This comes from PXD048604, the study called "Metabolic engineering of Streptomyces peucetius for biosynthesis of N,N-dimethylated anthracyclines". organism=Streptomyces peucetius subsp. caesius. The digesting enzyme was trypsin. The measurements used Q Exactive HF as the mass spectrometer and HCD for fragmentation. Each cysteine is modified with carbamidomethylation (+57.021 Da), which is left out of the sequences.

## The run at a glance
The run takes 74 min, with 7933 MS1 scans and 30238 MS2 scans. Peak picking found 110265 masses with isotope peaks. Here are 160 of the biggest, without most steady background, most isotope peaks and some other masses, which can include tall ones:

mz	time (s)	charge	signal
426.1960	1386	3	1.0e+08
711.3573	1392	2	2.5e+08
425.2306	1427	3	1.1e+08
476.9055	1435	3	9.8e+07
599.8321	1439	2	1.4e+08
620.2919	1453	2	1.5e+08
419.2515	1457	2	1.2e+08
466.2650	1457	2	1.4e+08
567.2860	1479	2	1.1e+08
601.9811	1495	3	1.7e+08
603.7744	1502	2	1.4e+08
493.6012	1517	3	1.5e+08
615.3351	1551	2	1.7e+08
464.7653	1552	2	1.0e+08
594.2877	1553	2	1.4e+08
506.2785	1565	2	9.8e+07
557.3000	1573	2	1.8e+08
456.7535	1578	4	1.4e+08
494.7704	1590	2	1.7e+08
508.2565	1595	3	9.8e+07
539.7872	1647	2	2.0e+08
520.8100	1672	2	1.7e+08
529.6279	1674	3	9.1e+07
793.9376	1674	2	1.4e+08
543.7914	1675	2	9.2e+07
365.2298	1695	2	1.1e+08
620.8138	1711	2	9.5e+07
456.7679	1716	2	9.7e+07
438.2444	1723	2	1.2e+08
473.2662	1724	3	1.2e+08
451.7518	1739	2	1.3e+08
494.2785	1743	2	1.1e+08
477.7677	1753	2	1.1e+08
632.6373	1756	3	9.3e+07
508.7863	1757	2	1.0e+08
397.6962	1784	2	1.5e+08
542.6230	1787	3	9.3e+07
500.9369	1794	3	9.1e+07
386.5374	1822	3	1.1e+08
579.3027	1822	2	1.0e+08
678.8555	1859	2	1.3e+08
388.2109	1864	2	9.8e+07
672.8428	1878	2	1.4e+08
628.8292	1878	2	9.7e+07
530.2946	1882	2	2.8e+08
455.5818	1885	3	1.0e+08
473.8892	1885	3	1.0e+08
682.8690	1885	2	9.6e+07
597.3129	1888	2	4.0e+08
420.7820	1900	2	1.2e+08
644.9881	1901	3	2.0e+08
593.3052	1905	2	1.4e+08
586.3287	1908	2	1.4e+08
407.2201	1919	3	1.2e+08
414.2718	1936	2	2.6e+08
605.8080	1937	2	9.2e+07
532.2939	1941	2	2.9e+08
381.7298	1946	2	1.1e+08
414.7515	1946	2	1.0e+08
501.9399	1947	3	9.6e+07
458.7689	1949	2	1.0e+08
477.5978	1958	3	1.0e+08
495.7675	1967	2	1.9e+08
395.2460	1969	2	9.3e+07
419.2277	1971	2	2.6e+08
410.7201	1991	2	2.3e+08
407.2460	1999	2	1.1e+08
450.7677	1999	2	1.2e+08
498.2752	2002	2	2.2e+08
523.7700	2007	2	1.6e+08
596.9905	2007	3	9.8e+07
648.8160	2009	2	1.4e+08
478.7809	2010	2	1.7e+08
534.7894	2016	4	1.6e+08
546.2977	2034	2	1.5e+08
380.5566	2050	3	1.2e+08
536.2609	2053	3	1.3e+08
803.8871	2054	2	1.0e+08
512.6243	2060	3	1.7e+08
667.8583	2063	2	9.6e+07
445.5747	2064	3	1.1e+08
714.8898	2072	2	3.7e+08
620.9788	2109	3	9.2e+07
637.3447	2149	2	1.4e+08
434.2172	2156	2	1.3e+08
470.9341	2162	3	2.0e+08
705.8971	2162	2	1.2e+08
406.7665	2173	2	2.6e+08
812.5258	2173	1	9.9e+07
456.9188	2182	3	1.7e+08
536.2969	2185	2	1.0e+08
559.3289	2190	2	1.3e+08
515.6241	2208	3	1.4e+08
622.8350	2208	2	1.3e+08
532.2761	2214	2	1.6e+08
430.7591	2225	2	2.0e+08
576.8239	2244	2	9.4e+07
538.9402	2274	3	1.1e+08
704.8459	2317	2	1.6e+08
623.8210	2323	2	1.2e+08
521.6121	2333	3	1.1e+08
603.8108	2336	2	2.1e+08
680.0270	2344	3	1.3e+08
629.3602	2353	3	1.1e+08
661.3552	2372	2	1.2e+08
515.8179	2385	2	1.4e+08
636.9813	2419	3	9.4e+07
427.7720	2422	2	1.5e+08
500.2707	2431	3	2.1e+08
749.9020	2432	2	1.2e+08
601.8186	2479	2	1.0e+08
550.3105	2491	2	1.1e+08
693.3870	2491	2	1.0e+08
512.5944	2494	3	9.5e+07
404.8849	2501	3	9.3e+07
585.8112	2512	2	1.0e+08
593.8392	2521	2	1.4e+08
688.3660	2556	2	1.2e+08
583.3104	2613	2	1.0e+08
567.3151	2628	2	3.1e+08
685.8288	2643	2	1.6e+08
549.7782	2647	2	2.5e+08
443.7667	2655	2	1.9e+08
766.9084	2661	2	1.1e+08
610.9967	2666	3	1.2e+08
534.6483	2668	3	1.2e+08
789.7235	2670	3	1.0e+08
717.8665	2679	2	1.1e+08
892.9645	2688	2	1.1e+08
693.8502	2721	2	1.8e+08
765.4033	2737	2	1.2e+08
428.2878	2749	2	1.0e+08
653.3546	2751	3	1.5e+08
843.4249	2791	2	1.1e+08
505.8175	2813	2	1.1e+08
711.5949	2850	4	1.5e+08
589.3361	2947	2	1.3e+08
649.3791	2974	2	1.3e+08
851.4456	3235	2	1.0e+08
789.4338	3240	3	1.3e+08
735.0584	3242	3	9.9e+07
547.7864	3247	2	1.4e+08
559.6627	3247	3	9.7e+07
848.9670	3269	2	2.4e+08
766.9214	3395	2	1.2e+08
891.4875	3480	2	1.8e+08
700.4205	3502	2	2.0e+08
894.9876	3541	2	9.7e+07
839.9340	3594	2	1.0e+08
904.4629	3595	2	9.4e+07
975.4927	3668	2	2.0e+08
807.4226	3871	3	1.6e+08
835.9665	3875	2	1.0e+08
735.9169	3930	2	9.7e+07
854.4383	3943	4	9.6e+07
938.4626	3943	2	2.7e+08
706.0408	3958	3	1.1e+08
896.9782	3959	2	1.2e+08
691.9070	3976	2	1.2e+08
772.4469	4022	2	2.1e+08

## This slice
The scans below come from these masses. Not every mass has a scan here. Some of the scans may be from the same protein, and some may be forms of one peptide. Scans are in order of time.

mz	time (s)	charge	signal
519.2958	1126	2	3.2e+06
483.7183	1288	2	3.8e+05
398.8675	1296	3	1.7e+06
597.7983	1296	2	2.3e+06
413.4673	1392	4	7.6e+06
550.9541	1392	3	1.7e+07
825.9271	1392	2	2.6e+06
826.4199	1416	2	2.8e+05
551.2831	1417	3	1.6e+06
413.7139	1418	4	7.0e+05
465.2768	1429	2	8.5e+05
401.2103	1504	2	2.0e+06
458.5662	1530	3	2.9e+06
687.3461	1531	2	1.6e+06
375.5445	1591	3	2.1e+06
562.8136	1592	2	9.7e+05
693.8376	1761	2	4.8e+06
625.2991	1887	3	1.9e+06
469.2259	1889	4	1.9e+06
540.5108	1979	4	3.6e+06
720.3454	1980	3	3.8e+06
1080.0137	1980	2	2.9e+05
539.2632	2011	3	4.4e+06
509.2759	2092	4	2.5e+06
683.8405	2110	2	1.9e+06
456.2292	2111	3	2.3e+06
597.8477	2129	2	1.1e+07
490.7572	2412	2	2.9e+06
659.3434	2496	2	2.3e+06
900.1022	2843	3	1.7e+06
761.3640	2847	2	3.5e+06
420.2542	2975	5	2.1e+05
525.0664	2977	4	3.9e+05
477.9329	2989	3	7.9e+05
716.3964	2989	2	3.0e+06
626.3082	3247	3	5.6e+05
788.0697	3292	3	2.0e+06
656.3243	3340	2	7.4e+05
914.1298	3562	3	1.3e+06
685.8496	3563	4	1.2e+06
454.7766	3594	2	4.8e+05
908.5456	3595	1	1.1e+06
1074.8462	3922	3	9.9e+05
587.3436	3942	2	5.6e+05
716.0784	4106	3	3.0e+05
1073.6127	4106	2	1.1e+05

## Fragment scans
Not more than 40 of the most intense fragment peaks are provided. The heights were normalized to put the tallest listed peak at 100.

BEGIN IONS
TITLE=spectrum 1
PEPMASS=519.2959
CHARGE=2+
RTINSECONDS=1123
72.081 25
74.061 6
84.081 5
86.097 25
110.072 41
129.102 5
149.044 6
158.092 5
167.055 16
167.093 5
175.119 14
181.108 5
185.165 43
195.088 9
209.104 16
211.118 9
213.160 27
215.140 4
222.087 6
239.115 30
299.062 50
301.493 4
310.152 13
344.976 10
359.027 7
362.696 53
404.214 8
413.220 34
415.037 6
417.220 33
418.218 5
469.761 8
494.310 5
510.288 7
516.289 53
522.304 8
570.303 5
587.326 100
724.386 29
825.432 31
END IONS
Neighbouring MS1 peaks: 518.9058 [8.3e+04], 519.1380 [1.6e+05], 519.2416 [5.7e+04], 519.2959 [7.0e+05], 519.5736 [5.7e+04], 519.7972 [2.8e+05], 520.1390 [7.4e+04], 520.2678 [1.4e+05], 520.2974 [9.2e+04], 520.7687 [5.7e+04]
Ions assigned: y1 +R at 175.119 | y4 +GAN at 417.220 | y5 +V at 516.289 | y6 +A at 587.326 | y7 +H at 724.386 | y7++ at 362.696 | y8 +T at 825.432 | y8++ at 413.220 | y9++ +L at 469.761 | b2 +VL at 213.160 | b5 +THA at 522.304 | y1-NH3 at 158.092 | y6-NH3 at 570.303 | y8-H2O++ at 404.214 | a2 at 185.165 | a5 at 494.310 | precursor-H2O++ at 510.288 | int HA-CO at 181.108 | int HA at 209.104 | int TH-CO at 211.118 | int LT at 215.140 | int TH at 239.115 | int THA at 310.152 | V immonium at 72.081 | T immonium at 74.061 | L/I immonium at 86.097 | H immonium at 110.072
First choice: VLTHAVGANR
Confidence in the match: 0.99

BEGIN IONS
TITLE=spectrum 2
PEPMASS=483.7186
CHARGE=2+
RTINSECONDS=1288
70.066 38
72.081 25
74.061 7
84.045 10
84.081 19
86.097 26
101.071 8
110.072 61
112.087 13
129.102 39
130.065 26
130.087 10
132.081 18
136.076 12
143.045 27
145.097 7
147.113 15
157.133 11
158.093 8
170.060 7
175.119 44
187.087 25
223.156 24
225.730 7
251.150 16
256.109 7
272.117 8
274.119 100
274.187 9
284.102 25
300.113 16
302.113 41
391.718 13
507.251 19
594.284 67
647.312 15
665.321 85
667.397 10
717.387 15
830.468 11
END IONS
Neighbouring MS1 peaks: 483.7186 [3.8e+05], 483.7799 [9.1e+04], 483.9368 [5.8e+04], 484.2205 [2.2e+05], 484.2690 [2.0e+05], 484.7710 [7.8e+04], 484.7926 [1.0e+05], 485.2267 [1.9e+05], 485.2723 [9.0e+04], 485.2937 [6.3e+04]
Ions assigned: y1 +R at 175.119 | y5 at 507.251 | y6 +S at 594.284 | y7 +A at 665.321 | b2 +DW at 302.113 | y1-NH3 at 158.093 | y7-H2O at 647.312 | b2-H2O at 284.102 | a2 at 274.119 | T immonium at 74.061 | R-NH3 immonium at 112.087
First choice: DWASGTSSR
Confidence in the match: 0.99

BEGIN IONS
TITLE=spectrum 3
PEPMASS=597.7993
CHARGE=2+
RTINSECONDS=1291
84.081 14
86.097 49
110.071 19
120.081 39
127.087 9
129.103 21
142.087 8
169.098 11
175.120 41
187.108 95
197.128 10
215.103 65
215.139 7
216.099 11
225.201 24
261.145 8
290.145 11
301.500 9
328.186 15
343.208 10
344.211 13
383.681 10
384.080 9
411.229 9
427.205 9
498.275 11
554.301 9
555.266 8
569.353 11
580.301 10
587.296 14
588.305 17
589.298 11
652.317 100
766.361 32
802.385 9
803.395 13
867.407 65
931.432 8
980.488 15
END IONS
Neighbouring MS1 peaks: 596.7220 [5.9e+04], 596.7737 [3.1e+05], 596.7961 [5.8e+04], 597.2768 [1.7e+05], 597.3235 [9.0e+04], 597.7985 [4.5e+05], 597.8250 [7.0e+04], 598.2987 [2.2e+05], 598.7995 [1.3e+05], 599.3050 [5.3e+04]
Ions assigned: y1 +R at 175.120 | y2 +D at 290.145 | y3 +H at 427.205 | y4 +Q at 555.266 | y5 +P at 652.317 | y6 +N at 766.361 | y6++ at 383.681 | y7 +T at 867.407 | y8 +L at 980.488 | b2 +DV at 215.103 | b3 +L at 328.186 | b4-H2O at 411.229 | a2 at 187.108 | int LT-H2O at 197.128 | int LT at 215.139 | int TN at 216.099 | L/I immonium at 86.097 | H immonium at 110.071
First choice: DVLTNPQHDR
Confidence in the match: 0.99

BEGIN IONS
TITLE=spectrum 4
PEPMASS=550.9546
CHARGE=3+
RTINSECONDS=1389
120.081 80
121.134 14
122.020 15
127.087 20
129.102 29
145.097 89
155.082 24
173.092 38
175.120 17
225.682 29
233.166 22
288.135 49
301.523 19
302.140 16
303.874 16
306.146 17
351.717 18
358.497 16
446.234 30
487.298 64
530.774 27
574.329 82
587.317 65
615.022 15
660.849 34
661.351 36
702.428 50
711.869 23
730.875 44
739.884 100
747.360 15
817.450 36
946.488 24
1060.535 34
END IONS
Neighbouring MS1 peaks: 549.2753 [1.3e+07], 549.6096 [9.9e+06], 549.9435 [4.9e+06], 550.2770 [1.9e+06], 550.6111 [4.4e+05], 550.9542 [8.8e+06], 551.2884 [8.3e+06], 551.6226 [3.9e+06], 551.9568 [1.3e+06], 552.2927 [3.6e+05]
Ions assigned: y4 at 487.298 | y5 +S at 574.329 | y6 +K at 702.428 | y6++ at 351.717 | y7 +D at 817.450 | y8 +E at 946.488 | y9 +N at 1060.535 | y9++ at 530.774 | y10++ +L at 587.317 | y11++ +F at 660.849 | y13++ +GT at 739.884 | b2 +AT at 173.092 | y1-H2O at 129.102 | y13-H2O++ at 730.875 | b2-H2O at 155.082 | a2 at 145.097 | int GTF-H2O at 288.135 | int GTF at 306.146 | F immonium at 120.081 | y11++ isotope at 661.351
First choice: ATGTFLNEDKSPSRK
Confidence in the match: 0.99

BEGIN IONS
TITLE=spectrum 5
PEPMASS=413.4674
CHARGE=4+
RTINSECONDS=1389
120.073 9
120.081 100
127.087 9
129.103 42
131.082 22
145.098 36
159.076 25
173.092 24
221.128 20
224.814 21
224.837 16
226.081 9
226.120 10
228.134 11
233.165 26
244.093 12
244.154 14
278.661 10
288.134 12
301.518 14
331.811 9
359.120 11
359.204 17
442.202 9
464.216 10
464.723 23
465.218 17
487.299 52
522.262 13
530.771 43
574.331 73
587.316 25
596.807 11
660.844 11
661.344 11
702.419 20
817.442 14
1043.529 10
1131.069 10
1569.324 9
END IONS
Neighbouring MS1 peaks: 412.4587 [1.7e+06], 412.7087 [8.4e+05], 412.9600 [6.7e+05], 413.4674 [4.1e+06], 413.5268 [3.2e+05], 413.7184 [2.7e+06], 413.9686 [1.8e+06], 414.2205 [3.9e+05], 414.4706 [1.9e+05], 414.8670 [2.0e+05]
Same neutral mass as scan 4, in a different charge state and at about the same time. Shared peaks include scan 4's b2, y4, y5, y6, y7, y9++, y10++ and y11++.
Ions assigned: y4 at 487.299 | y4++ at 244.154 | y5 +S at 574.331 | y6 +K at 702.419 | y7 +D at 817.442 | y9++ +NE at 530.771 | y10++ +L at 587.316 | y11++ +F at 660.844 | b2 +AT at 173.092 | y1-H2O at 129.103 | y5-H2O++ at 278.661 | y9-NH3++ at 522.262 | a2 at 145.098 | int TG-CO at 131.082 | int TG at 159.076 | int NE-H2O at 226.081 | int LN at 228.134 | int NE at 244.093 | int NED at 359.120 | F immonium at 120.081 | y11++ isotope at 661.344
First choice: ATGTFLNEDKSPSRK
Confidence in the match: 0.99

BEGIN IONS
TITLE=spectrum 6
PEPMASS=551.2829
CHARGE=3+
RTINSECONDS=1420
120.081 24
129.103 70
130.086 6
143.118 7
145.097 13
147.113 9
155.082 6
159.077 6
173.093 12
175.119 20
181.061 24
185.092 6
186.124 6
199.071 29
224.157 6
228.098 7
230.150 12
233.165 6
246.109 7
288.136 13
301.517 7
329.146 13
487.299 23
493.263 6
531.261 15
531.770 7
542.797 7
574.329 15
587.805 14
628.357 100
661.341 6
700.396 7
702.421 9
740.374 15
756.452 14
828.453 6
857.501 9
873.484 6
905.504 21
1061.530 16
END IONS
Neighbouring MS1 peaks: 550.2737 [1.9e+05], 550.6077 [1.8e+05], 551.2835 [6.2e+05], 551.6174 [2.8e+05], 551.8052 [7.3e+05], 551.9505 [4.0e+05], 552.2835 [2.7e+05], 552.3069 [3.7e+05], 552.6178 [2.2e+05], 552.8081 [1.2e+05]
Against scan 4, the neutral mass is about 0.98 Da heavier. Shared peaks include scan 4's b2, y4, y5 and y6. Shifted by that mass, divided by the ion's charge: that scan's y9 to 1061.530, y9++ to 531.261, y10++ to 587.805, y11++ to 661.341, y13++ to 740.374.
Ions assigned: y1 +K at 147.113 | y4 +PSR at 487.299 | y5 +S at 574.329 | y6 +K at 702.421 | y9 +N(+0.98)ED at 1061.530 | y9++ at 531.261 | y10++ +L at 587.805 | y11++ +F at 661.341 | y13++ +GT at 740.374 | b2 +AT at 173.093 | y1-H2O at 129.103 | y1-NH3 at 130.086 | b2-H2O at 155.082 | a2 at 145.097 | F immonium at 120.081
First choice: ATGTFLN(+0.98)EDKSPSRK
Confidence in the match: 0.95

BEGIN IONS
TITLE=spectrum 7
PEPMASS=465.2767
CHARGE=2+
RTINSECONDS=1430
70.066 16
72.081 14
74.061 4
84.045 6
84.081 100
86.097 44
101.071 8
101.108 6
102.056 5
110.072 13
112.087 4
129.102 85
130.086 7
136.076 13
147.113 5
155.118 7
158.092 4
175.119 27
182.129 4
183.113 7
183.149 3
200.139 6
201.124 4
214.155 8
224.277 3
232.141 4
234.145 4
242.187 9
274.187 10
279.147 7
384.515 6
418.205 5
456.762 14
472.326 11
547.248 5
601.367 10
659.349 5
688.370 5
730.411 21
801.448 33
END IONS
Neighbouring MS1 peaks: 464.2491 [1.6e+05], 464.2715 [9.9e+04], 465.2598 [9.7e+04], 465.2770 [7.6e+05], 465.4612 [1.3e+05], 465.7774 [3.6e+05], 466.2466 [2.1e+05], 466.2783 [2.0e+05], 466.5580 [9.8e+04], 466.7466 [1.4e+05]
Ions assigned: y1 +R at 175.119 | y4 +ALL at 472.326 | y5 +E at 601.367 | y6 +E at 730.411 | y7 +A at 801.448 | b2 +KA at 200.139 | y1-NH3 at 158.092 | b2-H2O at 182.129 | b2-NH3 at 183.113 | a1 at 101.108 | precursor-NH3++ at 456.762 | E-H2O immonium at 84.045 | K-NH3 immonium at 84.081 | L/I immonium at 86.097 | E immonium at 102.056 | R-NH3 immonium at 112.087
First choice: KAEEALLR
Confidence in the match: 0.99

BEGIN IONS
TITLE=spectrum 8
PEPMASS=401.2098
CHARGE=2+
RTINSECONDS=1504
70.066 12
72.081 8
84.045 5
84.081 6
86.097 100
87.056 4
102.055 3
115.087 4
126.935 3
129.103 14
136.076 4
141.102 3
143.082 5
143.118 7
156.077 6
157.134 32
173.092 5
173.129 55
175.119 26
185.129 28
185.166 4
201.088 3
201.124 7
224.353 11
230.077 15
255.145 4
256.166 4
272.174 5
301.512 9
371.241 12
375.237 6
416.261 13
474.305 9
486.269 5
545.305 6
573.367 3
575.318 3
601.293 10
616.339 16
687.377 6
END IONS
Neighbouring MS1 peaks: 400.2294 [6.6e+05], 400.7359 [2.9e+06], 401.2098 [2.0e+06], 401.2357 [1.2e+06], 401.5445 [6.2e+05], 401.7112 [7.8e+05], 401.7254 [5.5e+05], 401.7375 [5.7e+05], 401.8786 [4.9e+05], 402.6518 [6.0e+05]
Ions assigned: y1 +R at 175.119 | y2 +P at 272.174 | y3 +V at 371.241 | y4 +D at 486.269 | y5 +D at 601.293 | b2 +SL at 201.124 | y2-NH3 at 255.145 | a2 at 173.129 | P immonium at 70.066 | V immonium at 72.081 | L/I immonium at 86.097
First choice: SLDDVPR
Confidence in the match: 0.98
Likely also present: IAADIAAR [z=2] - b2 at 185.129 | b3 at 256.166 | y5 at 545.305 | y6 at 616.339 | y7 at 687.377

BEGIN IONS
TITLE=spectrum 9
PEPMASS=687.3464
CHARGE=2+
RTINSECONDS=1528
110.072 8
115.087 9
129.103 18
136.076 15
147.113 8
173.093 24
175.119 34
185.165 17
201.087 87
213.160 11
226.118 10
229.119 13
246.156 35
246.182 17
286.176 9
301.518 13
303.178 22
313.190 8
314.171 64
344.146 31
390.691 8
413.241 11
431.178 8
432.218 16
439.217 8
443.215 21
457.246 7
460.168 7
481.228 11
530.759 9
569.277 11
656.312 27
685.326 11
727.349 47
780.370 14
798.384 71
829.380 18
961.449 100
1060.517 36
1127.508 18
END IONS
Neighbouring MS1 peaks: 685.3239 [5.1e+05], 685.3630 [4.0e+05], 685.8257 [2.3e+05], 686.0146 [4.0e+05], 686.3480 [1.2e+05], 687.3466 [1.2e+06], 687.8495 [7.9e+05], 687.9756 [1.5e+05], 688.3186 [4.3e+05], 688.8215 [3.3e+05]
Ions assigned: y1 +R at 175.119 | y2 +A at 246.156 | y3 +G at 303.178 | y4 +E at 432.218 | y5 +H at 569.277 | y6 +S at 656.312 | y7 +A at 727.349 | y8 +A at 798.384 | y9 +Y at 961.449 | y9++ at 481.228 | y10 +V at 1060.517 | y10++ at 530.759 | b2 +AE at 201.087 | b3 +I at 314.171 | b4 +V at 413.241 | y8-H2O at 780.370 | y8-H2O++ at 390.691 | a2 at 173.093 | a3 at 286.176 | int IV-CO at 185.165 | int IV at 213.160 | H immonium at 110.072 | Y immonium at 136.076
First choice: AEIVYAASHEGAR
Confidence in the match: 0.99

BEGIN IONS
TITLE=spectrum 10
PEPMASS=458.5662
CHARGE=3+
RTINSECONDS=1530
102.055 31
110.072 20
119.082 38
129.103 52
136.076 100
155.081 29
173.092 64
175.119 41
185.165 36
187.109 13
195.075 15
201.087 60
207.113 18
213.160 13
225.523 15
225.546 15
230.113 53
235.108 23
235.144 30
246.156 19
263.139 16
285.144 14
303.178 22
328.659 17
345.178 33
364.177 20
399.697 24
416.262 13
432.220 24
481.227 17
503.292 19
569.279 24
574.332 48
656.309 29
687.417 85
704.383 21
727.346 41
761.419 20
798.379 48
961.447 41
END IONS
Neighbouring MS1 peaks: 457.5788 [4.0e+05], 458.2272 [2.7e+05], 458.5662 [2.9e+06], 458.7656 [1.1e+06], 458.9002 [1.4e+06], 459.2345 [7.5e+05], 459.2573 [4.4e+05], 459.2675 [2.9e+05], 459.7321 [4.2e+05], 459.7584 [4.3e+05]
The same neutral mass as scan 9, in a different charge state and at about the same time. Recurring here: that scan's y3, y4, y5, y6, y7, y8, y9 and y9++.
Ions assigned: y1 +R at 175.119 | y2 +A at 246.156 | y3 +G at 303.178 | y4 +E at 432.220 | y5 +H at 569.279 | y5++ at 285.144 | y6 +S at 656.309 | y6++ at 328.659 | y7 +A at 727.346 | y7++ at 364.177 | y8 +A at 798.379 | y8++ at 399.697 | y9 +Y at 961.447 | y9++ at 481.227 | b2 +AE at 201.087 | a2 at 173.092 | int IV-CO at 185.165 | int YA-CO at 207.113 | int IV at 213.160 | int AAS at 230.113 | int YA at 235.108 | int VY-CO at 235.144 | int VY at 263.139 | E immonium at 102.055 | H immonium at 110.072 | Y immonium at 136.076
First choice: AEIVYAASHEGAR
Confidence in the match: 0.99

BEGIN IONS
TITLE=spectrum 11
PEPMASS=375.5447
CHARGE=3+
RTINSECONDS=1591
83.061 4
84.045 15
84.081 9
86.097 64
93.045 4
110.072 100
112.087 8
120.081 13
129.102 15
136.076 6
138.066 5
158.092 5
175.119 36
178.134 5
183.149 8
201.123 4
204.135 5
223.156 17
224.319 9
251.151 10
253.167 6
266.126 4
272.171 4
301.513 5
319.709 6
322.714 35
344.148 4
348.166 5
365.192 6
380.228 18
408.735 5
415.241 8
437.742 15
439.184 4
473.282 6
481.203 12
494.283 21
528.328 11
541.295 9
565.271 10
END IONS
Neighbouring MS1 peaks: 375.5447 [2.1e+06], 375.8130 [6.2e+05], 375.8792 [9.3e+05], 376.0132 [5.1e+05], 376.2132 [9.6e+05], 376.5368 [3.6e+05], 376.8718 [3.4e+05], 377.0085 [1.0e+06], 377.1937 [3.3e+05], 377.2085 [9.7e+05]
Ions assigned: y1 +R at 175.119 | y5++ at 322.714 | y6++ +D at 380.228 | y7++ +D at 437.742 | y8++ +L at 494.283 | b2 +HL at 251.151 | b4 +DD at 481.203 | y1-NH3 at 158.092 | y3-NH3 at 415.241 | y4-NH3 at 528.328 | b3-H2O at 348.166 | a2 at 223.156 | int LDD at 344.148 | L/I immonium at 86.097 | H immonium at 110.072 | R-NH3 immonium at 112.087
First choice: HLDDVLTRR
Confidence in the match: 0.99

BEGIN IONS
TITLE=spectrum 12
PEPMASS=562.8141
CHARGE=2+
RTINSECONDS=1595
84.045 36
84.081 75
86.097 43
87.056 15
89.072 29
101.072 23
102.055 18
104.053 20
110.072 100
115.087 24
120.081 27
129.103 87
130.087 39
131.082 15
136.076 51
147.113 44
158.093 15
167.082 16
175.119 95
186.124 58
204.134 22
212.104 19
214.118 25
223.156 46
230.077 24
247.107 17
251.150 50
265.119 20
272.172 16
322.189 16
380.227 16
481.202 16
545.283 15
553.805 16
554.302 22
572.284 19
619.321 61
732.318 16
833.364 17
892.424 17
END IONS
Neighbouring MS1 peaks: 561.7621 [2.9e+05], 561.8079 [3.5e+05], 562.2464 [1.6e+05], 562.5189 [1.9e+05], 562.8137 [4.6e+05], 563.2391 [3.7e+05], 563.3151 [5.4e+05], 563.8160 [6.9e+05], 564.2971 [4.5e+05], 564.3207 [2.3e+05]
The same neutral mass as scan 11, at another charge and at about the same time. Recurring here: that scan's b2, b4, y1 and y6++.
Ions assigned: y1 +R at 175.119 | y6++ at 380.227 | b2 +HL at 251.150 | b4 +DD at 481.202 | y1-NH3 at 158.093 | a2 at 223.156 | precursor-H2O++ at 553.805 | precursor-NH3++ at 554.302 | L/I immonium at 86.097 | H immonium at 110.072
First choice: HLDDVLTRR
Confidence in the match: 0.98

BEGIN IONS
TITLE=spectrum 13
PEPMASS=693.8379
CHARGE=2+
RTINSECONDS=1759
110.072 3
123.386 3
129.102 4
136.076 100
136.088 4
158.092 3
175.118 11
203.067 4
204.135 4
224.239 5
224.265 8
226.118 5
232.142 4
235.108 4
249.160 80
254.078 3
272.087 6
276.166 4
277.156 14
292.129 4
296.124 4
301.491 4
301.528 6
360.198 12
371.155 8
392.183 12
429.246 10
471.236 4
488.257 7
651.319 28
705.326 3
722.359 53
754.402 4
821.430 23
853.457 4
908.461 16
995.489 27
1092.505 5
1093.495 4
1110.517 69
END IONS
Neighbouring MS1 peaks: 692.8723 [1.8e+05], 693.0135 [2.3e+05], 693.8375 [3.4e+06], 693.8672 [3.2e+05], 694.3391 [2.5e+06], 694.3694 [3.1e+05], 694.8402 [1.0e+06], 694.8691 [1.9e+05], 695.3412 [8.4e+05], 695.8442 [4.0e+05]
Ions assigned: y1 +R at 175.118 | y2 +G at 232.142 | y4 +GA at 360.198 | y5 +Q at 488.257 | y6 +Y at 651.319 | y7 +A at 722.359 | y8 +V at 821.430 | y9 +S at 908.461 | y10 +S at 995.489 | y11 +D at 1110.517 | b2 +YI at 277.156 | b3 +D at 392.183 | y1-NH3 at 158.092 | y5-NH3 at 471.236 | y7-NH3 at 705.326 | y11-H2O at 1092.505 | y11-NH3 at 1093.495 | a2 at 249.160 | int DS at 203.067 | int AY at 235.108 | int YQ at 292.129 | Y immonium at 136.076
First choice: YIDSSVAYQGAGR
Confidence in the match: 0.99

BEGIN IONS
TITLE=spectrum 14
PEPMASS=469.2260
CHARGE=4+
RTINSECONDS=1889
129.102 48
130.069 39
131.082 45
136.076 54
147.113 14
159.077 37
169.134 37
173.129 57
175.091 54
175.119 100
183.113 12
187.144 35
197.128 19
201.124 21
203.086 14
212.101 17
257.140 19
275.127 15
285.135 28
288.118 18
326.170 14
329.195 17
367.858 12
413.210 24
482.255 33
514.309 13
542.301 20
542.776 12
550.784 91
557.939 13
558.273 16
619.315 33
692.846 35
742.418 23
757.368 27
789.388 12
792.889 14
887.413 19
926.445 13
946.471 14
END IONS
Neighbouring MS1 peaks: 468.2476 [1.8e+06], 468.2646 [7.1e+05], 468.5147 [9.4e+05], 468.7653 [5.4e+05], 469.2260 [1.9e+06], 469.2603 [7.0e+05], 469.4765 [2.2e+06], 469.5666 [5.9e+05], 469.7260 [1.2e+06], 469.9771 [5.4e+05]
Ions assigned: y1 +R at 175.119 | y7++ at 482.255 | y8++ +H at 550.784 | y9++ +H at 619.315 | y9+++ at 413.210 | y10++ +F at 692.846 | y11++ +E at 757.368 | y12++ +A at 792.889 | y13+++ +S at 557.939 | b2 +MA at 203.086 | y4-NH3 at 542.301 | y7-NH3 at 946.471 | a2 at 175.091 | int AS-CO at 131.082 | int AS at 159.077 | int FH-CO at 257.140 | int HH at 275.127 | int FH at 285.135 | int SAE at 288.118 | y13+++ isotope at 558.273
First choice: MASAEFHHFEQLRDR
Confidence in the match: 0.85
Also possible: MASAEFHHFEQIRDR, probability 0.15
The sequence fits with Ile and with Leu.

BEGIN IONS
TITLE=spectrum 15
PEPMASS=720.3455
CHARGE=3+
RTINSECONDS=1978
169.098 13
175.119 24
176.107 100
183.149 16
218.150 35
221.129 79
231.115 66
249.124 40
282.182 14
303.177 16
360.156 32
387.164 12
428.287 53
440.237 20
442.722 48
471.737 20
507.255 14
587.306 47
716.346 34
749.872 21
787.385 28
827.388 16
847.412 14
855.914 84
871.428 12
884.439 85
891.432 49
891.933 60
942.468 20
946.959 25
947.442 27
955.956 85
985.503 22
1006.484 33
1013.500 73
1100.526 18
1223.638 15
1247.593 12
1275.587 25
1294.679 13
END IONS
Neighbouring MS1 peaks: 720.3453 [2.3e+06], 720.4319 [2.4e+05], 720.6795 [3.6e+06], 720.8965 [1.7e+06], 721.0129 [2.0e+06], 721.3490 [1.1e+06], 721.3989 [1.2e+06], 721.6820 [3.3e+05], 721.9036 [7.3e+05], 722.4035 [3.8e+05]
Ions assigned: y1 +R at 175.119 | y2 +Q at 303.177 | y3 +H at 440.237 | y4 +F at 587.306 | y5 +E at 716.346 | y6 +A at 787.385 | y7 +P at 884.439 | y7++ at 442.722 | y12++ at 749.872 | y14++ +PD at 855.914 | y15++ +A at 891.432 | y16++ +E at 955.956 | y17++ +T at 1006.484 | b2 +FT at 249.124 | b11 at 1275.587 | y16-NH3++ at 947.442 | b2-H2O at 231.115 | b3-H2O at 360.156 | a2 at 221.129 | a11 at 1247.593 | int AP at 169.098 | y15++ isotope at 891.933
First choice: FTEAPDRLESEPAEFHQR
Confidence in the match: 0.99

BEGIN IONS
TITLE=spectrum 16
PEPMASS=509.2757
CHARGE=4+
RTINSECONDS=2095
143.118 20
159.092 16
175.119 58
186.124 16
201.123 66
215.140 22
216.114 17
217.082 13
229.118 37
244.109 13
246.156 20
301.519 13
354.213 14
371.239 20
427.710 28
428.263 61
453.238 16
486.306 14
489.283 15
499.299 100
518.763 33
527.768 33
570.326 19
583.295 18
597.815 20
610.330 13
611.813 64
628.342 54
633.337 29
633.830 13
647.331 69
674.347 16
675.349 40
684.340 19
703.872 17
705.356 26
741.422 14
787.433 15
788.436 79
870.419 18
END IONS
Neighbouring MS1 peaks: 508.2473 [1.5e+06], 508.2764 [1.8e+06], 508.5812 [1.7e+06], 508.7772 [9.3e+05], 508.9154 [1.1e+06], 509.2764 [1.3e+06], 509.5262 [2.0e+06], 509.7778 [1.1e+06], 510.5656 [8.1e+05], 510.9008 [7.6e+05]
Ions assigned: y1 +R at 175.119 | y3 +PV at 371.239 | y3++ at 186.124 | y4 +G at 428.263 | y5 +A at 499.299 | y6 +E at 628.342 | y7 +L at 741.422 | b7++ at 427.710 | b9++ +VT at 527.768 | b11++ +PA at 611.813 | b12++ +A at 647.331 | b13++ +L at 703.872 | y3-NH3 at 354.213 | y6-H2O at 610.330 | b9-H2O++ at 518.763 | int VT at 201.123 | int EV at 229.118
First choice: RRGEPEEVTPAALEAGPVR
Confidence in the match: 0.99

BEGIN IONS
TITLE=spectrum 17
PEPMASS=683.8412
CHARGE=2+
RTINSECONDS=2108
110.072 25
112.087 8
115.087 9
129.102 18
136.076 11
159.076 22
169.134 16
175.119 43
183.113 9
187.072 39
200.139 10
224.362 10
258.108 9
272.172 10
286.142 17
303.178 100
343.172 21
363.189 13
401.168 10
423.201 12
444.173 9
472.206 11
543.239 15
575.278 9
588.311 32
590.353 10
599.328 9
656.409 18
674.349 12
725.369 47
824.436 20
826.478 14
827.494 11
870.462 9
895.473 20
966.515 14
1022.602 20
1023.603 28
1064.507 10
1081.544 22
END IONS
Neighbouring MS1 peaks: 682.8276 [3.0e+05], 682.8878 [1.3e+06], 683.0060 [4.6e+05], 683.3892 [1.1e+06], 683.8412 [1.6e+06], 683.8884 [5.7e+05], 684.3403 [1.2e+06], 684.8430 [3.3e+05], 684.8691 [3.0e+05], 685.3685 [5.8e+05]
Ions assigned: y1 +R at 175.119 | y2 +Q at 303.178 | y5 +GLD at 588.311 | y6 +H at 725.369 | y6++ at 363.189 | y7 +V at 824.436 | y8 +A at 895.473 | y9 +A at 966.515 | y10 +D at 1081.544 | b2 +DA at 187.072 | b3 +V at 286.142 | b4 +D at 401.168 | b5 +A at 472.206 | b6 +A at 543.239 | b11 at 1064.507 | a2 at 159.076 | int DAA at 258.108 | int HGLD at 423.201 | H immonium at 110.072 | R-NH3 immonium at 112.087
First choice: DAVDAAVHGLDQR
Confidence in the match: 0.99

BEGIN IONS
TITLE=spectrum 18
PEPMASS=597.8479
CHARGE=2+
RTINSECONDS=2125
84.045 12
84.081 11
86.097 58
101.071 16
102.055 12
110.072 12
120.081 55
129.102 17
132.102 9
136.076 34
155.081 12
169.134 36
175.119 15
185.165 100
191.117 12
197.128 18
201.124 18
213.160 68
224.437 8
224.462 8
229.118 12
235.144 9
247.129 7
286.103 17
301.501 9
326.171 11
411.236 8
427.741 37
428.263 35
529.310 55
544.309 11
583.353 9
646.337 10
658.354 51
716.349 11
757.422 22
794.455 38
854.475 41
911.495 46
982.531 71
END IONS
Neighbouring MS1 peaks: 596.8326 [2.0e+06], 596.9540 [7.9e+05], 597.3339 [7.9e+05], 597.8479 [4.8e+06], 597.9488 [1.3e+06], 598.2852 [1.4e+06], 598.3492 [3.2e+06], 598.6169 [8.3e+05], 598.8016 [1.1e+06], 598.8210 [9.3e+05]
Ions assigned: y1 +R at 175.119 | y4 +PVG at 428.263 | y5 +T at 529.310 | y6 +E at 658.354 | y7 +V at 757.422 | y8 +P at 854.475 | y8++ at 427.741 | y9 +G at 911.495 | y10 +A at 982.531 | b2 +VL at 213.160 | y4-NH3 at 411.236 | a2 at 185.165 | int GP at 155.081 | int PV-CO at 169.134 | int PV at 197.128 | int VE-CO at 201.124 | int VE at 229.118 | int PVE at 326.171 | E-H2O immonium at 84.045 | L/I immonium at 86.097 | E immonium at 102.055
First choice: VLAGPVETPVGR
Confidence in the match: 0.99

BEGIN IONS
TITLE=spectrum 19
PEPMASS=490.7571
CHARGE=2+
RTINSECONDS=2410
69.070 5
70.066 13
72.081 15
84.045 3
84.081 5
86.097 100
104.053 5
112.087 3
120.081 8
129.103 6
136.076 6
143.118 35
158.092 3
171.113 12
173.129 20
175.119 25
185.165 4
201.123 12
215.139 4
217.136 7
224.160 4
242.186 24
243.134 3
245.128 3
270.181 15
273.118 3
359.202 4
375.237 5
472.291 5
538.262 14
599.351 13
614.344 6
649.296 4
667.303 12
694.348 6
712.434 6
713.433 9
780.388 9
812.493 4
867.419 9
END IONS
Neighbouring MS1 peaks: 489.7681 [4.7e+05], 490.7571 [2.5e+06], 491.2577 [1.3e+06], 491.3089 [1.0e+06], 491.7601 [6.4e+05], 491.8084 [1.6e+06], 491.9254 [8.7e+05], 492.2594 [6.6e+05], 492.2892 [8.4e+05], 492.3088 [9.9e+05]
Ions assigned: y1 +R at 175.119 | y4 +TFD at 538.262 | y5 +E at 667.303 | y6 +I at 780.388 | y7 +S at 867.419 | b2 +IS at 201.123 | y1-NH3 at 158.092 | y2-NH3 at 273.118 | y5-H2O at 649.296 | a2 at 173.129 | int IE-CO at 215.139 | int IE at 243.134 | E-H2O immonium at 84.045 | L/I immonium at 86.097 | R-NH3 immonium at 112.087 | F immonium at 120.081
First choice: ISIETFDR
Confidence in the match: 0.99

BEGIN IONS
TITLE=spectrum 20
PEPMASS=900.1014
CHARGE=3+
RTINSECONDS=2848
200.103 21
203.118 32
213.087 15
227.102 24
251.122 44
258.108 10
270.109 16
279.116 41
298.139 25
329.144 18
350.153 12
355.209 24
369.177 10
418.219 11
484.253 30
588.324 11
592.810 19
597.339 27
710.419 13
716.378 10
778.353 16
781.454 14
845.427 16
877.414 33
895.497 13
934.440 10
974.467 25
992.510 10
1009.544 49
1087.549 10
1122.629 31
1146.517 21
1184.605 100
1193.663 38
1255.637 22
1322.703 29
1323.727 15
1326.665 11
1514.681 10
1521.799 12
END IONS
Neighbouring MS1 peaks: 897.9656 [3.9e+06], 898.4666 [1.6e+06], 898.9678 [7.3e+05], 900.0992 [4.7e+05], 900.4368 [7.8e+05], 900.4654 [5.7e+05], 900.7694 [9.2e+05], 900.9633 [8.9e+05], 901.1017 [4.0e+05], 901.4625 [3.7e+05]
Ions assigned: y3 +GWR at 418.219 | y5 +GL at 588.324 | y6 +Q at 716.378 | y7 +E at 845.427 | y8 +E at 974.467 | y9 +I at 1087.549 | y10 +P at 1184.605 | y10++ at 592.810 | y11 +A at 1255.637 | y12 +A at 1326.665 | b9 at 778.353 | b10 +V at 877.414 | b11 +G at 934.440 | b13 +PD at 1146.517 | b17 at 1514.681 | int ADA at 258.108 | int GPD at 270.109 | int PEA at 298.139 | int VGPD at 369.177
First choice: THGAGPADAVGPDPEAAPIEEQGLGWR
Confidence in the match: 0.99
Likely also present: FMAQEAINNALIEHAK [z=2] - b2 at 279.116 | b3 at 350.153 | y3 at 355.209 | y4 at 484.253 | y5 at 597.339 | y6 at 710.419 | y7 at 781.454 | y8 at 895.497 | y9 at 1009.544 | y10 at 1122.629 | y11 at 1193.663 | y12 at 1322.703 | y14 at 1521.799

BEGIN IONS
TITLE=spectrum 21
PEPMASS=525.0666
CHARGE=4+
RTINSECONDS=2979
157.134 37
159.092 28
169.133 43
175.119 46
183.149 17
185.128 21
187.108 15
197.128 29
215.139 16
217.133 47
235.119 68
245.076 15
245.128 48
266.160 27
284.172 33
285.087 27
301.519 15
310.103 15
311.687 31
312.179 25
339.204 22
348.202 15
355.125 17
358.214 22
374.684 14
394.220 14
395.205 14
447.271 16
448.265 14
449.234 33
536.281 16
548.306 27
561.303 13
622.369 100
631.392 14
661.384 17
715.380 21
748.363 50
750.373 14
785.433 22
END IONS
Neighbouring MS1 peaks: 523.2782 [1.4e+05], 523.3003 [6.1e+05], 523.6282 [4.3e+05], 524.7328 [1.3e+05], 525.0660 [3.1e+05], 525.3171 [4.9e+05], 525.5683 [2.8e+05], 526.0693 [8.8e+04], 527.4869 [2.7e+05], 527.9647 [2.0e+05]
Ions assigned: y2 +HK at 284.172 | y5 +PLQ at 622.369 | y5++ at 311.687 | y6 +Y at 785.433 | b2 +LA at 185.128 | b6 at 631.392 | y2-H2O at 266.160 | y3-H2O at 394.220 | y3-NH3 at 395.205 | a2 at 157.134 | int PLQ at 339.204 | int PHL at 348.202 | int PFL at 358.214 | int PHLV at 447.271
First choice: LAPHLVKPVPFLYPLQHK
Confidence in the match: 0.90

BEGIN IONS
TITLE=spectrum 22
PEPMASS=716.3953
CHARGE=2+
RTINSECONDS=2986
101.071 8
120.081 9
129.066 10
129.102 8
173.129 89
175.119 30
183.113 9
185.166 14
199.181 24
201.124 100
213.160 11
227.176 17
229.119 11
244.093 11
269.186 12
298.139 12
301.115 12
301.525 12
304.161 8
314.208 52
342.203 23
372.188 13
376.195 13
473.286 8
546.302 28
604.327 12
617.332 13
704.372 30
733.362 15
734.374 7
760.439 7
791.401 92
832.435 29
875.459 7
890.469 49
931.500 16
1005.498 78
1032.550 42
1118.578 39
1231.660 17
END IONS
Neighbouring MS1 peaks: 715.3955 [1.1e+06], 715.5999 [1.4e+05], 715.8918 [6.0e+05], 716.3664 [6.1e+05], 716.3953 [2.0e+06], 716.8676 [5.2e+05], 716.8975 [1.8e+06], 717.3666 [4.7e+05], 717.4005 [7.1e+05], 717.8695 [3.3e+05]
Ions assigned: y1 +R at 175.119 | y3 +SN at 376.195 | y5 +GL at 546.302 | y6 +A at 617.332 | y7 +S at 704.372 | y8 +S at 791.401 | y9 +V at 890.469 | y10 +D at 1005.498 | y11 +L at 1118.578 | y12 +L at 1231.660 | b2 +SI at 201.124 | b3 +L at 314.208 | b2-H2O at 183.113 | a2 at 173.129 | int AG-CO at 101.071 | int AG at 129.066 | int IL-CO at 199.181 | int IL at 227.176 | int LD at 229.119 | int LLD at 342.203 | int GLSN at 372.188
First choice: SILLDVSSAGLSNR
Confidence in the match: 0.99

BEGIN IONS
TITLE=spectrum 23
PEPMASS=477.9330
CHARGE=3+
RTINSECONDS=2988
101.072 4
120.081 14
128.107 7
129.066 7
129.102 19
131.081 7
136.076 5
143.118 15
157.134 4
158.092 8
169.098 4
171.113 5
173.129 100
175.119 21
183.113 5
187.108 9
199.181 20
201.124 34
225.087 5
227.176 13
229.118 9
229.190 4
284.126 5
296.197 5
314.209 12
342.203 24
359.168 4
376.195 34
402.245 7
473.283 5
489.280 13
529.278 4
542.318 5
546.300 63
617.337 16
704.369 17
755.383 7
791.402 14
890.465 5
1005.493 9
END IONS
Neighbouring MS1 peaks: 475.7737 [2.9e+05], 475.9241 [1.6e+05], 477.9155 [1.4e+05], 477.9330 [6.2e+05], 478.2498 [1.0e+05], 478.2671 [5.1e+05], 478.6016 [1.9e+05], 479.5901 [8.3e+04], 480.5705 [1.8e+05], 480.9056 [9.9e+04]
The same neutral mass as scan 22, in a different charge state and at about the same time. Recurring here: that scan's y1, y3, y5, y6, y7, y8, y9 and y10.
Ions assigned: y1 +R at 175.119 | y3 +SN at 376.195 | y4 +L at 489.280 | y5 +G at 546.300 | y6 +A at 617.337 | y7 +S at 704.369 | y8 +S at 791.402 | y9 +V at 890.465 | y10 +D at 1005.493 | b2 +SI at 201.124 | b3 +L at 314.209 | b5 +LD at 542.318 | y1-NH3 at 158.092 | y3-NH3 at 359.168 | y5-NH3 at 529.278 | b2-H2O at 183.113 | b3-H2O at 296.197 | a2 at 173.129 | int AG-CO at 101.072 | int AG at 129.066 | int GL-CO at 143.118 | int VS-H2O at 169.098 | int GL at 171.113 | int VS at 187.108 | int IL-CO at 199.181 | int IL at 227.176 | int LD at 229.118 | int LLD at 342.203
First choice: SILLDVSSAGLSNR
Confidence in the match: 0.99

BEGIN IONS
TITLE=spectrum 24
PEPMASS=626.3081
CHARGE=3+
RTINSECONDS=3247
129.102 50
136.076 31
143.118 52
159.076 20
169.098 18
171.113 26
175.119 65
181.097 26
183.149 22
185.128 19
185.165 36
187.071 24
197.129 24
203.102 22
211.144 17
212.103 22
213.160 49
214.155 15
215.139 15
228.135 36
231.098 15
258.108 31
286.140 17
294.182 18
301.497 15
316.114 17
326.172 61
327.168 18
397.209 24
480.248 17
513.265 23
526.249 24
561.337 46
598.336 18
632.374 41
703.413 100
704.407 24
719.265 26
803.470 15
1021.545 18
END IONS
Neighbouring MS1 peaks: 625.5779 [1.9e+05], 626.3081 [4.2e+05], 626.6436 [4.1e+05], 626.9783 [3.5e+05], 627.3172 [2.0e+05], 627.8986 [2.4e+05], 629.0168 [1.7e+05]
Ions assigned: y1 +R at 175.119 | y5 at 561.337 | y6 +A at 632.374 | y7 +A at 703.413 | b2 +TE at 231.098 | b7 at 719.265 | a2 at 203.102 | int ADA at 258.108 | int VAD at 286.140 | int EAD at 316.114
First choice: TEADCAAVADAVAATATLR
Confidence in the match: 0.90

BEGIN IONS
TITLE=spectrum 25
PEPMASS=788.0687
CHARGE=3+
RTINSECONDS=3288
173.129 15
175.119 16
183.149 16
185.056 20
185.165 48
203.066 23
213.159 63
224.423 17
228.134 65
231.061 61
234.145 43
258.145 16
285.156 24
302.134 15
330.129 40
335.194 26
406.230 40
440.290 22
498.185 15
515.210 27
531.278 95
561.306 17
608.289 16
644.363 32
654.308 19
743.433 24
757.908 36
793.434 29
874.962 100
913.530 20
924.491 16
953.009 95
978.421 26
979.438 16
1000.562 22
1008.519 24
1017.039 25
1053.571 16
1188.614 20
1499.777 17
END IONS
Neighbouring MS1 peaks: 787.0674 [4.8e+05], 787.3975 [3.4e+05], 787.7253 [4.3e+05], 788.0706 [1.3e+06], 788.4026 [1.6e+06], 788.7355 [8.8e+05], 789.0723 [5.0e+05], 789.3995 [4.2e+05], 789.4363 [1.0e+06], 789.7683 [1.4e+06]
Ions assigned: y2 +SK at 234.145 | y3 +T at 335.194 | y4 +A at 406.230 | y6 +SD at 608.289 | y12 at 1188.614 | y15++ +GLR at 757.908 | y16++ +A at 793.434 | y17++ +Y at 874.962 | y18++ +V at 924.491 | y19++ +G at 953.009 | y20++ +Q at 1017.039 | b2 +DD at 231.061 | b3 +V at 330.129 | b5 +QG at 515.210 | y20-NH3++ at 1008.519 | b5-NH3 at 498.185 | a2 at 203.066 | a3 at 302.134 | int VQ at 228.134 | int VQG at 285.156
First choice: DDVQGVYAGLRPLLAGESDATSK
Confidence in the match: 0.99

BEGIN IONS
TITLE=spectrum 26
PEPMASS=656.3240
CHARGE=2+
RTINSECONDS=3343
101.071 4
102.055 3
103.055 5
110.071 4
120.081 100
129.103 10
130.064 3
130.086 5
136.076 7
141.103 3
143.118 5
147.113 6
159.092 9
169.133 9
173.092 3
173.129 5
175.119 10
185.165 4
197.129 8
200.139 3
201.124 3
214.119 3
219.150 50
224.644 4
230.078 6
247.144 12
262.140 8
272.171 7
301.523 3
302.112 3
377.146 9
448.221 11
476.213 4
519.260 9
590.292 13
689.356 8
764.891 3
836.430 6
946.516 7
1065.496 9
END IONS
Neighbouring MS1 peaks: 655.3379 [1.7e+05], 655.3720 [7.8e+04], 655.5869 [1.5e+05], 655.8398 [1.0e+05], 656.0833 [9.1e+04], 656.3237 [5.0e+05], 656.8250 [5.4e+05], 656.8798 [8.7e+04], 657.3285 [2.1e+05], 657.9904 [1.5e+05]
Ions assigned: y1 +K at 147.113 | y2 +D at 262.140 | y3 +W at 448.221 | y4 +A at 519.260 | y5 +A at 590.292 | y6 +V at 689.356 | y7 +F at 836.430 | y9 +ND at 1065.496 | b2 +FV at 247.144 | b4 +ND at 476.213 | y1-H2O at 129.103 | y1-NH3 at 130.086 | a2 at 219.150 | int VN at 214.119 | int ND at 230.078 | int WD at 302.112 | int NDF at 377.146 | F immonium at 120.081 | W immonium at 159.092
First choice: FVNDFVAAWDK
Confidence in the match: 0.99

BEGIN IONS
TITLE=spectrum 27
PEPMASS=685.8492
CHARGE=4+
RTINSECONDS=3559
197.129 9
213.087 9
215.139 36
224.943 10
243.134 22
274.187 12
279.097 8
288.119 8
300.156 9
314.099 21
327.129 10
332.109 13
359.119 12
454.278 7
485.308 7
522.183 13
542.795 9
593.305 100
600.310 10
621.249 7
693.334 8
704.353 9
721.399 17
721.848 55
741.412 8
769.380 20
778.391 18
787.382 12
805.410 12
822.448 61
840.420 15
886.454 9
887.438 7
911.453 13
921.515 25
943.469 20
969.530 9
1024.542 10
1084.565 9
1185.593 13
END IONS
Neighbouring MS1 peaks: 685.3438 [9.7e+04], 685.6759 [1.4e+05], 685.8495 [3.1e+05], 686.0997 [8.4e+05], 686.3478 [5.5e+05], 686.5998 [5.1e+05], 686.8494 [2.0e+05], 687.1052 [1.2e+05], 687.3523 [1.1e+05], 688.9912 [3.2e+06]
Ions assigned: y5 at 593.305 | y6 +K at 721.399 | y7 +T at 822.448 | y8 +V at 921.515 | y9 +Y at 1084.565 | y9++ at 542.795 | y10++ +D at 600.310 | y12++ +AD at 693.334 | y13++ +G at 721.848 | y14++ +I at 778.391 | b3 +DSE at 332.109 | b7 at 787.382 | b8 +V at 886.454 | b9 +G at 943.469 | b11 +LE at 1185.593 | y7-NH3 at 805.410 | b3-H2O at 314.099 | b7-H2O at 769.380 | int EI-CO at 215.139 | int EI at 243.134 | int DY at 279.097 | int GLE at 300.156 | int GADD at 359.119
First choice: DSEIDKVVGLEIGADDYVTKPFSSR
Confidence in the match: 0.99

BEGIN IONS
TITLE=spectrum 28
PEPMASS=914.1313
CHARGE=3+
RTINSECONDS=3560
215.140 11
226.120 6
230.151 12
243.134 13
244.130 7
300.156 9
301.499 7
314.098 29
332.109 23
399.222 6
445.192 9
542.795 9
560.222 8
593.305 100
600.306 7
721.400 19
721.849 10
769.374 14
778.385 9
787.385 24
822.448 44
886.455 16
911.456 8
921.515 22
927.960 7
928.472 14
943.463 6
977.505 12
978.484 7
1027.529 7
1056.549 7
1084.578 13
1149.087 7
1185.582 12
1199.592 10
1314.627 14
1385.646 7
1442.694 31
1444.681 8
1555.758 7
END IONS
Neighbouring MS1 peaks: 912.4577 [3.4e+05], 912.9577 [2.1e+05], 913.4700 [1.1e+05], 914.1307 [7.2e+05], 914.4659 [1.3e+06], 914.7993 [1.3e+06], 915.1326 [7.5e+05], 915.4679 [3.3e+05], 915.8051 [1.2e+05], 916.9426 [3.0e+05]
The same neutral mass as scan 27, at another charge and at about the same time. Shared peaks include scan 27's y6, y7, y8, y9, y9++, y10++, y13++ and y14++.
Ions assigned: y5 at 593.305 | y6 +K at 721.400 | y7 +T at 822.448 | y8 +V at 921.515 | y9 +Y at 1084.578 | y9++ at 542.795 | y10 +D at 1199.592 | y10++ at 600.306 | y11 +D at 1314.627 | y12 +A at 1385.646 | y13 +G at 1442.694 | y13++ at 721.849 | y14 +I at 1555.758 | y14++ at 778.385 | y17++ +GLE at 927.960 | y18++ +V at 977.505 | b3 +DSE at 332.109 | b4 +I at 445.192 | b5 +D at 560.222 | b7 +KV at 787.385 | b8 +V at 886.455 | b9 +G at 943.463 | b10 +L at 1056.549 | b11 +E at 1185.582 | b3-H2O at 314.098 | b7-H2O at 769.374 | int EI-CO at 215.140 | int TK at 230.151 | int EI at 243.134 | int DK at 244.130 | int GLE at 300.156 | int VGLE at 399.222
First choice: DSEIDKVVGLEIGADDYVTKPFSSR
Confidence in the match: 0.99

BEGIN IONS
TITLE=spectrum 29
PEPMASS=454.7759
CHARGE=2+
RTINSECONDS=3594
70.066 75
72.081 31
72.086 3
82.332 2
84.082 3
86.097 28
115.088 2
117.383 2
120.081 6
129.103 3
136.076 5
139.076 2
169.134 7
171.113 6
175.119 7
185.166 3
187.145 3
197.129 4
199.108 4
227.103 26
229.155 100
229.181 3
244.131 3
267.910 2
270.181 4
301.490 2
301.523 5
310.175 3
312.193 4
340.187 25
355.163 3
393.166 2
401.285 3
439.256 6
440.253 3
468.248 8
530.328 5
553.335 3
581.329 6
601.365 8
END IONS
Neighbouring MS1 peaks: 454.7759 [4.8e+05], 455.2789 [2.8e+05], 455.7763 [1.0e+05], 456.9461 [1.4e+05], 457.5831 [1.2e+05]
Ions assigned: y2 +PL at 229.155 | b2 +LG at 171.113 | b5 +APE at 468.248 | b6 +I at 581.329 | a5 at 440.253 | a6 at 553.335 | int VP-CO at 169.134 | int VP at 197.129 | int PE-CO at 199.108 | int PE at 227.103 | int PEI at 340.187 | int GAPE at 355.163 | int PEIV at 439.256 | P immonium at 70.066 | V immonium at 72.081 | L/I immonium at 86.097
First choice: LGAPEIVPL
Confidence in the match: 0.90

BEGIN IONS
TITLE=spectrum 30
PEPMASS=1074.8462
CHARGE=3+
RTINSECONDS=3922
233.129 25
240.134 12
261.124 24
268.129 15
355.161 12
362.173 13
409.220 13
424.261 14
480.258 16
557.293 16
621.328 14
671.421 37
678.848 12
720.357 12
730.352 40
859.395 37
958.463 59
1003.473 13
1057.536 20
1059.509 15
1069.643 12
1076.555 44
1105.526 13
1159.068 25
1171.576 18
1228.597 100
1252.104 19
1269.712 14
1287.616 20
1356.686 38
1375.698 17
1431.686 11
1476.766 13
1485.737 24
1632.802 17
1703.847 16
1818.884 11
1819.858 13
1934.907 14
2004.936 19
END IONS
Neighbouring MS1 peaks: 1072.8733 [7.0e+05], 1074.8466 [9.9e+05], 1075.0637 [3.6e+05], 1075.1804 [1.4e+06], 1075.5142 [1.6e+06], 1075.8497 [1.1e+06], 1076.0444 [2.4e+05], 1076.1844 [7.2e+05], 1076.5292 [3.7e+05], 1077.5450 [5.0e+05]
Ions assigned: y3 +YAR at 409.220 | y4 +A at 480.258 | y6 +SY at 730.352 | y7 +E at 859.395 | y8 +V at 958.463 | y9 +V at 1057.536 | y10 +N at 1171.576 | y11 +G at 1228.597 | y12 +K at 1356.686 | y12++ at 678.848 | y13 +E at 1485.737 | y14 +F at 1632.802 | y15 +A at 1703.847 | y16 +D at 1818.884 | y18 +AD at 2004.936 | y19++ +L at 1059.509 | y21++ +AQ at 1159.068 | y22++ +W at 1252.104 | y23++ +A at 1287.616 | b2 +YP at 261.124 | b3 +T at 362.173 | b7 at 720.357 | b10 +WAQ at 1105.526 | a2 at 233.129 | int PTSSLA at 557.293
First choice: YPTSSLAWAQLADDAFEKGNVVESYAYAR
Confidence in the match: 0.90

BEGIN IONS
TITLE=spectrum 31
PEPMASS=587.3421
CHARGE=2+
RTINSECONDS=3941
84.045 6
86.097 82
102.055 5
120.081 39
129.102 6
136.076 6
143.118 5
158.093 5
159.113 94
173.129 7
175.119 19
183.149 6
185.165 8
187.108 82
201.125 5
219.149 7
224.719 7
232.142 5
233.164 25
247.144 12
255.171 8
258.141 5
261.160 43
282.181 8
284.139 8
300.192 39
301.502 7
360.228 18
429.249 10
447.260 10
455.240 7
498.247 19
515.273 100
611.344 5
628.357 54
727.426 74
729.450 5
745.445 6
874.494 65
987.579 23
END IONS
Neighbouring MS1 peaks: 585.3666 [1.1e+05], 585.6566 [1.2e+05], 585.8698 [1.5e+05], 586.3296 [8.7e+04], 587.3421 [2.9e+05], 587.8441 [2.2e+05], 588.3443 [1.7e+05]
Ions assigned: y1 +R at 175.119 | y2 +G at 232.142 | y4 +PW at 515.273 | y5 +I at 628.357 | y6 +V at 727.426 | y7 +F at 874.494 | y8 +L at 987.579 | b2 +SV at 187.108 | b3 +L at 300.192 | b4 +F at 447.260 | y1-NH3 at 158.093 | y4-NH3 at 498.247 | b3-H2O at 282.181 | b4-H2O at 429.249 | a2 at 159.113 | int FV-CO at 219.149 | int LF-CO at 233.164 | int FV at 247.144 | int LF at 261.160 | int PW at 284.139 | int VLF at 360.228 | L/I immonium at 86.097 | F immonium at 120.081
First choice: SVLFVIPWGR
Confidence in the match: 0.99

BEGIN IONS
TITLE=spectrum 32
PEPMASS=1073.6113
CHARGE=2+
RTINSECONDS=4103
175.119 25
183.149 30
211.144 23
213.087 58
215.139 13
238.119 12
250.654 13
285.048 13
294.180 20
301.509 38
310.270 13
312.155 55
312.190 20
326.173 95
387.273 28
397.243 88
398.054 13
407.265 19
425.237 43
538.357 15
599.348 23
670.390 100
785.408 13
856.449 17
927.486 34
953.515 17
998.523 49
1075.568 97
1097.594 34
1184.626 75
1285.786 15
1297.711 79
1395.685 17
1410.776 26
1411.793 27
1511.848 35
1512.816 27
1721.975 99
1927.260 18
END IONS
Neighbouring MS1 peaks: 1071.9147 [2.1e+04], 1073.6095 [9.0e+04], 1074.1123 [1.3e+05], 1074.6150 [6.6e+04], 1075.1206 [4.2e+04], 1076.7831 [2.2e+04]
Ions assigned: y1 +R at 175.119 | y3 +VL at 387.273 | y5 +PD at 599.348 | y6 +A at 670.390 | y7 +D at 785.408 | y8 +A at 856.449 | y9 +A at 927.486 | y10 +A at 998.523 | y11 +V at 1097.594 | y12 +S at 1184.626 | y13 +L at 1297.711 | y14 +L at 1410.776 | y15 +T at 1511.848 | y17 +PL at 1721.975 | b2 +LP at 211.144 | b3 +D at 326.173 | b4 +V at 425.237 | a2 at 183.149 | a4 at 397.243 | int PD at 213.087 | int LT at 215.139 | int PLT-H2O at 294.180 | int PDV at 312.155 | int PLT at 312.190 | int PLTLL at 538.357
First choice: LPDVPLTLLSVAAADAPDVLR
Confidence in the match: 0.99

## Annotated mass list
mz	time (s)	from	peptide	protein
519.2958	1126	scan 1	VLTHAVGANR	-
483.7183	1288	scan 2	DWASGTSSR	Glycerol-3-phosphate dehydrogenase/oxidase (A0ABY6ICY5)
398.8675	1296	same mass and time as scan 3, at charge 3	DVLTNPQHDR	-
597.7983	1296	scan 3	DVLTNPQHDR	-
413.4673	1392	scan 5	ATGTFLNEDKSPSRK	-
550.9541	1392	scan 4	ATGTFLNEDKSPSRK	-
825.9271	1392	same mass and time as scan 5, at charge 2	ATGTFLNEDKSPSRK	-
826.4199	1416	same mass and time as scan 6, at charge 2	ATGTFLN(+0.98)EDKSPSRK	-
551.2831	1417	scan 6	ATGTFLN(+0.98)EDKSPSRK	-
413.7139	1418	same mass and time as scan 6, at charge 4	ATGTFLN(+0.98)EDKSPSRK	-
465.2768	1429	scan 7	KAEEALLR	tmk
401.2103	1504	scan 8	SLDDVPR	-
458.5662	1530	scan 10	AEIVYAASHEGAR	Glycerol-3-phosphate dehydrogenase/oxidase (A0ABY6ICY5)
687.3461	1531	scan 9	AEIVYAASHEGAR	Glycerol-3-phosphate dehydrogenase/oxidase (A0ABY6ICY5)
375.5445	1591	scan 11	HLDDVLTRR	Glycerol-3-phosphate dehydrogenase/oxidase (A0ABY6ICY5)
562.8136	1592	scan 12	HLDDVLTRR	Glycerol-3-phosphate dehydrogenase/oxidase (A0ABY6ICY5)
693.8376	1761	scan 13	YIDSSVAYQGAGR	tmk
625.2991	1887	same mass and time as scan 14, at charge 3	MASAEFHHFEQLRDR	-
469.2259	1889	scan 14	MASAEFHHFEQLRDR	-
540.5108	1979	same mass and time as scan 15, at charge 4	FTEAPDRLESEPAEFHQR	tmk
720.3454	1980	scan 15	FTEAPDRLESEPAEFHQR	tmk
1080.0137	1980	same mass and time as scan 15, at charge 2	FTEAPDRLESEPAEFHQR	tmk
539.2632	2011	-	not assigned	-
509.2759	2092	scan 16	RRGEPEEVTPAALEAGPVR	Sensory transduction protein RegX3 (A0ABY6I7Q9)
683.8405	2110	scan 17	DAVDAAVHGLDQR	Glycerol-3-phosphate dehydrogenase/oxidase (A0ABY6ICY5)
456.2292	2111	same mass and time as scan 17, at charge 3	DAVDAAVHGLDQR	Glycerol-3-phosphate dehydrogenase/oxidase (A0ABY6ICY5)
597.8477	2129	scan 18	VLAGPVETPVGR	-
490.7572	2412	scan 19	ISIETFDR	Glycerol-3-phosphate dehydrogenase/oxidase (A0ABY6ICY5)
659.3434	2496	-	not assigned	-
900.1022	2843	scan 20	THGAGPADAVGPDPEAAPIEEQGLGWR	katG
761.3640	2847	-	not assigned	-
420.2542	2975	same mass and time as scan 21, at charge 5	LAPHLVKPVPFLYPLQHK	Glycerol-3-phosphate dehydrogenase/oxidase (A0ABY6ICY5)
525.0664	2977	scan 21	LAPHLVKPVPFLYPLQHK	Glycerol-3-phosphate dehydrogenase/oxidase (A0ABY6ICY5)
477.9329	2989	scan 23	SILLDVSSAGLSNR	tmk
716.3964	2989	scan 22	SILLDVSSAGLSNR	tmk
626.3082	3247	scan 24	TEADCAAVADAVAATATLR	-
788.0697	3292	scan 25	DDVQGVYAGLRPLLAGESDATSK	Glycerol-3-phosphate dehydrogenase/oxidase (A0ABY6ICY5)
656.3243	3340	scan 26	FVNDFVAAWDK	katG
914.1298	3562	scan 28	DSEIDKVVGLEIGADDYVTKPFSSR	Sensory transduction protein RegX3 (A0ABY6I7Q9)
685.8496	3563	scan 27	DSEIDKVVGLEIGADDYVTKPFSSR	Sensory transduction protein RegX3 (A0ABY6I7Q9)
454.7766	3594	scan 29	LGAPEIVPL	Glycerol-3-phosphate dehydrogenase/oxidase (A0ABY6ICY5)
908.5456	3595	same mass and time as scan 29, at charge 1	LGAPEIVPL	Glycerol-3-phosphate dehydrogenase/oxidase (A0ABY6ICY5)
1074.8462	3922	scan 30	YPTSSLAWAQLADDAFEKGNVVESYAYAR	-
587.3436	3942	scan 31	SVLFVIPWGR	Glycerol-3-phosphate dehydrogenase/oxidase (A0ABY6ICY5)
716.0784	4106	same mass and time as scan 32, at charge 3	LPDVPLTLLSVAAADAPDVLR	-
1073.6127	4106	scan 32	LPDVPLTLLSVAAADAPDVLR	-

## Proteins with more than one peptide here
- Scans 2, 9, 10, 11, 12, 17, 19, 21, 25, 29 and 31: 9 peptides of Glycerol-3-phosphate dehydrogenase/oxidase (OGH68_21795, A0ABY6ICY5). These scans cover residues 55-63, 97-114, 283-292, 335-357, 388-400, 475-496, 499-506 and 560-568 of its 568 residues.
- Scans 7, 13, 15, 22 and 23: 4 peptides of Thymidylate kinase (tmk, A0ABY6IA16). These scans cover residues 569-582, 615-627, 664-681 and 853-860 of its 1039 residues.
- Scans 16, 27 and 28: 2 peptides of Sensory transduction protein RegX3 (OGH68_16630, A0ABY6I7Q9). These scans cover residues 82-106 and 118-136 of its 226 residues.
- Scans 20 and 26: 2 peptides of Catalase-peroxidase (katG, A0ABY6IGL7). These scans cover residues 278-304 and 724-734 of its 744 residues.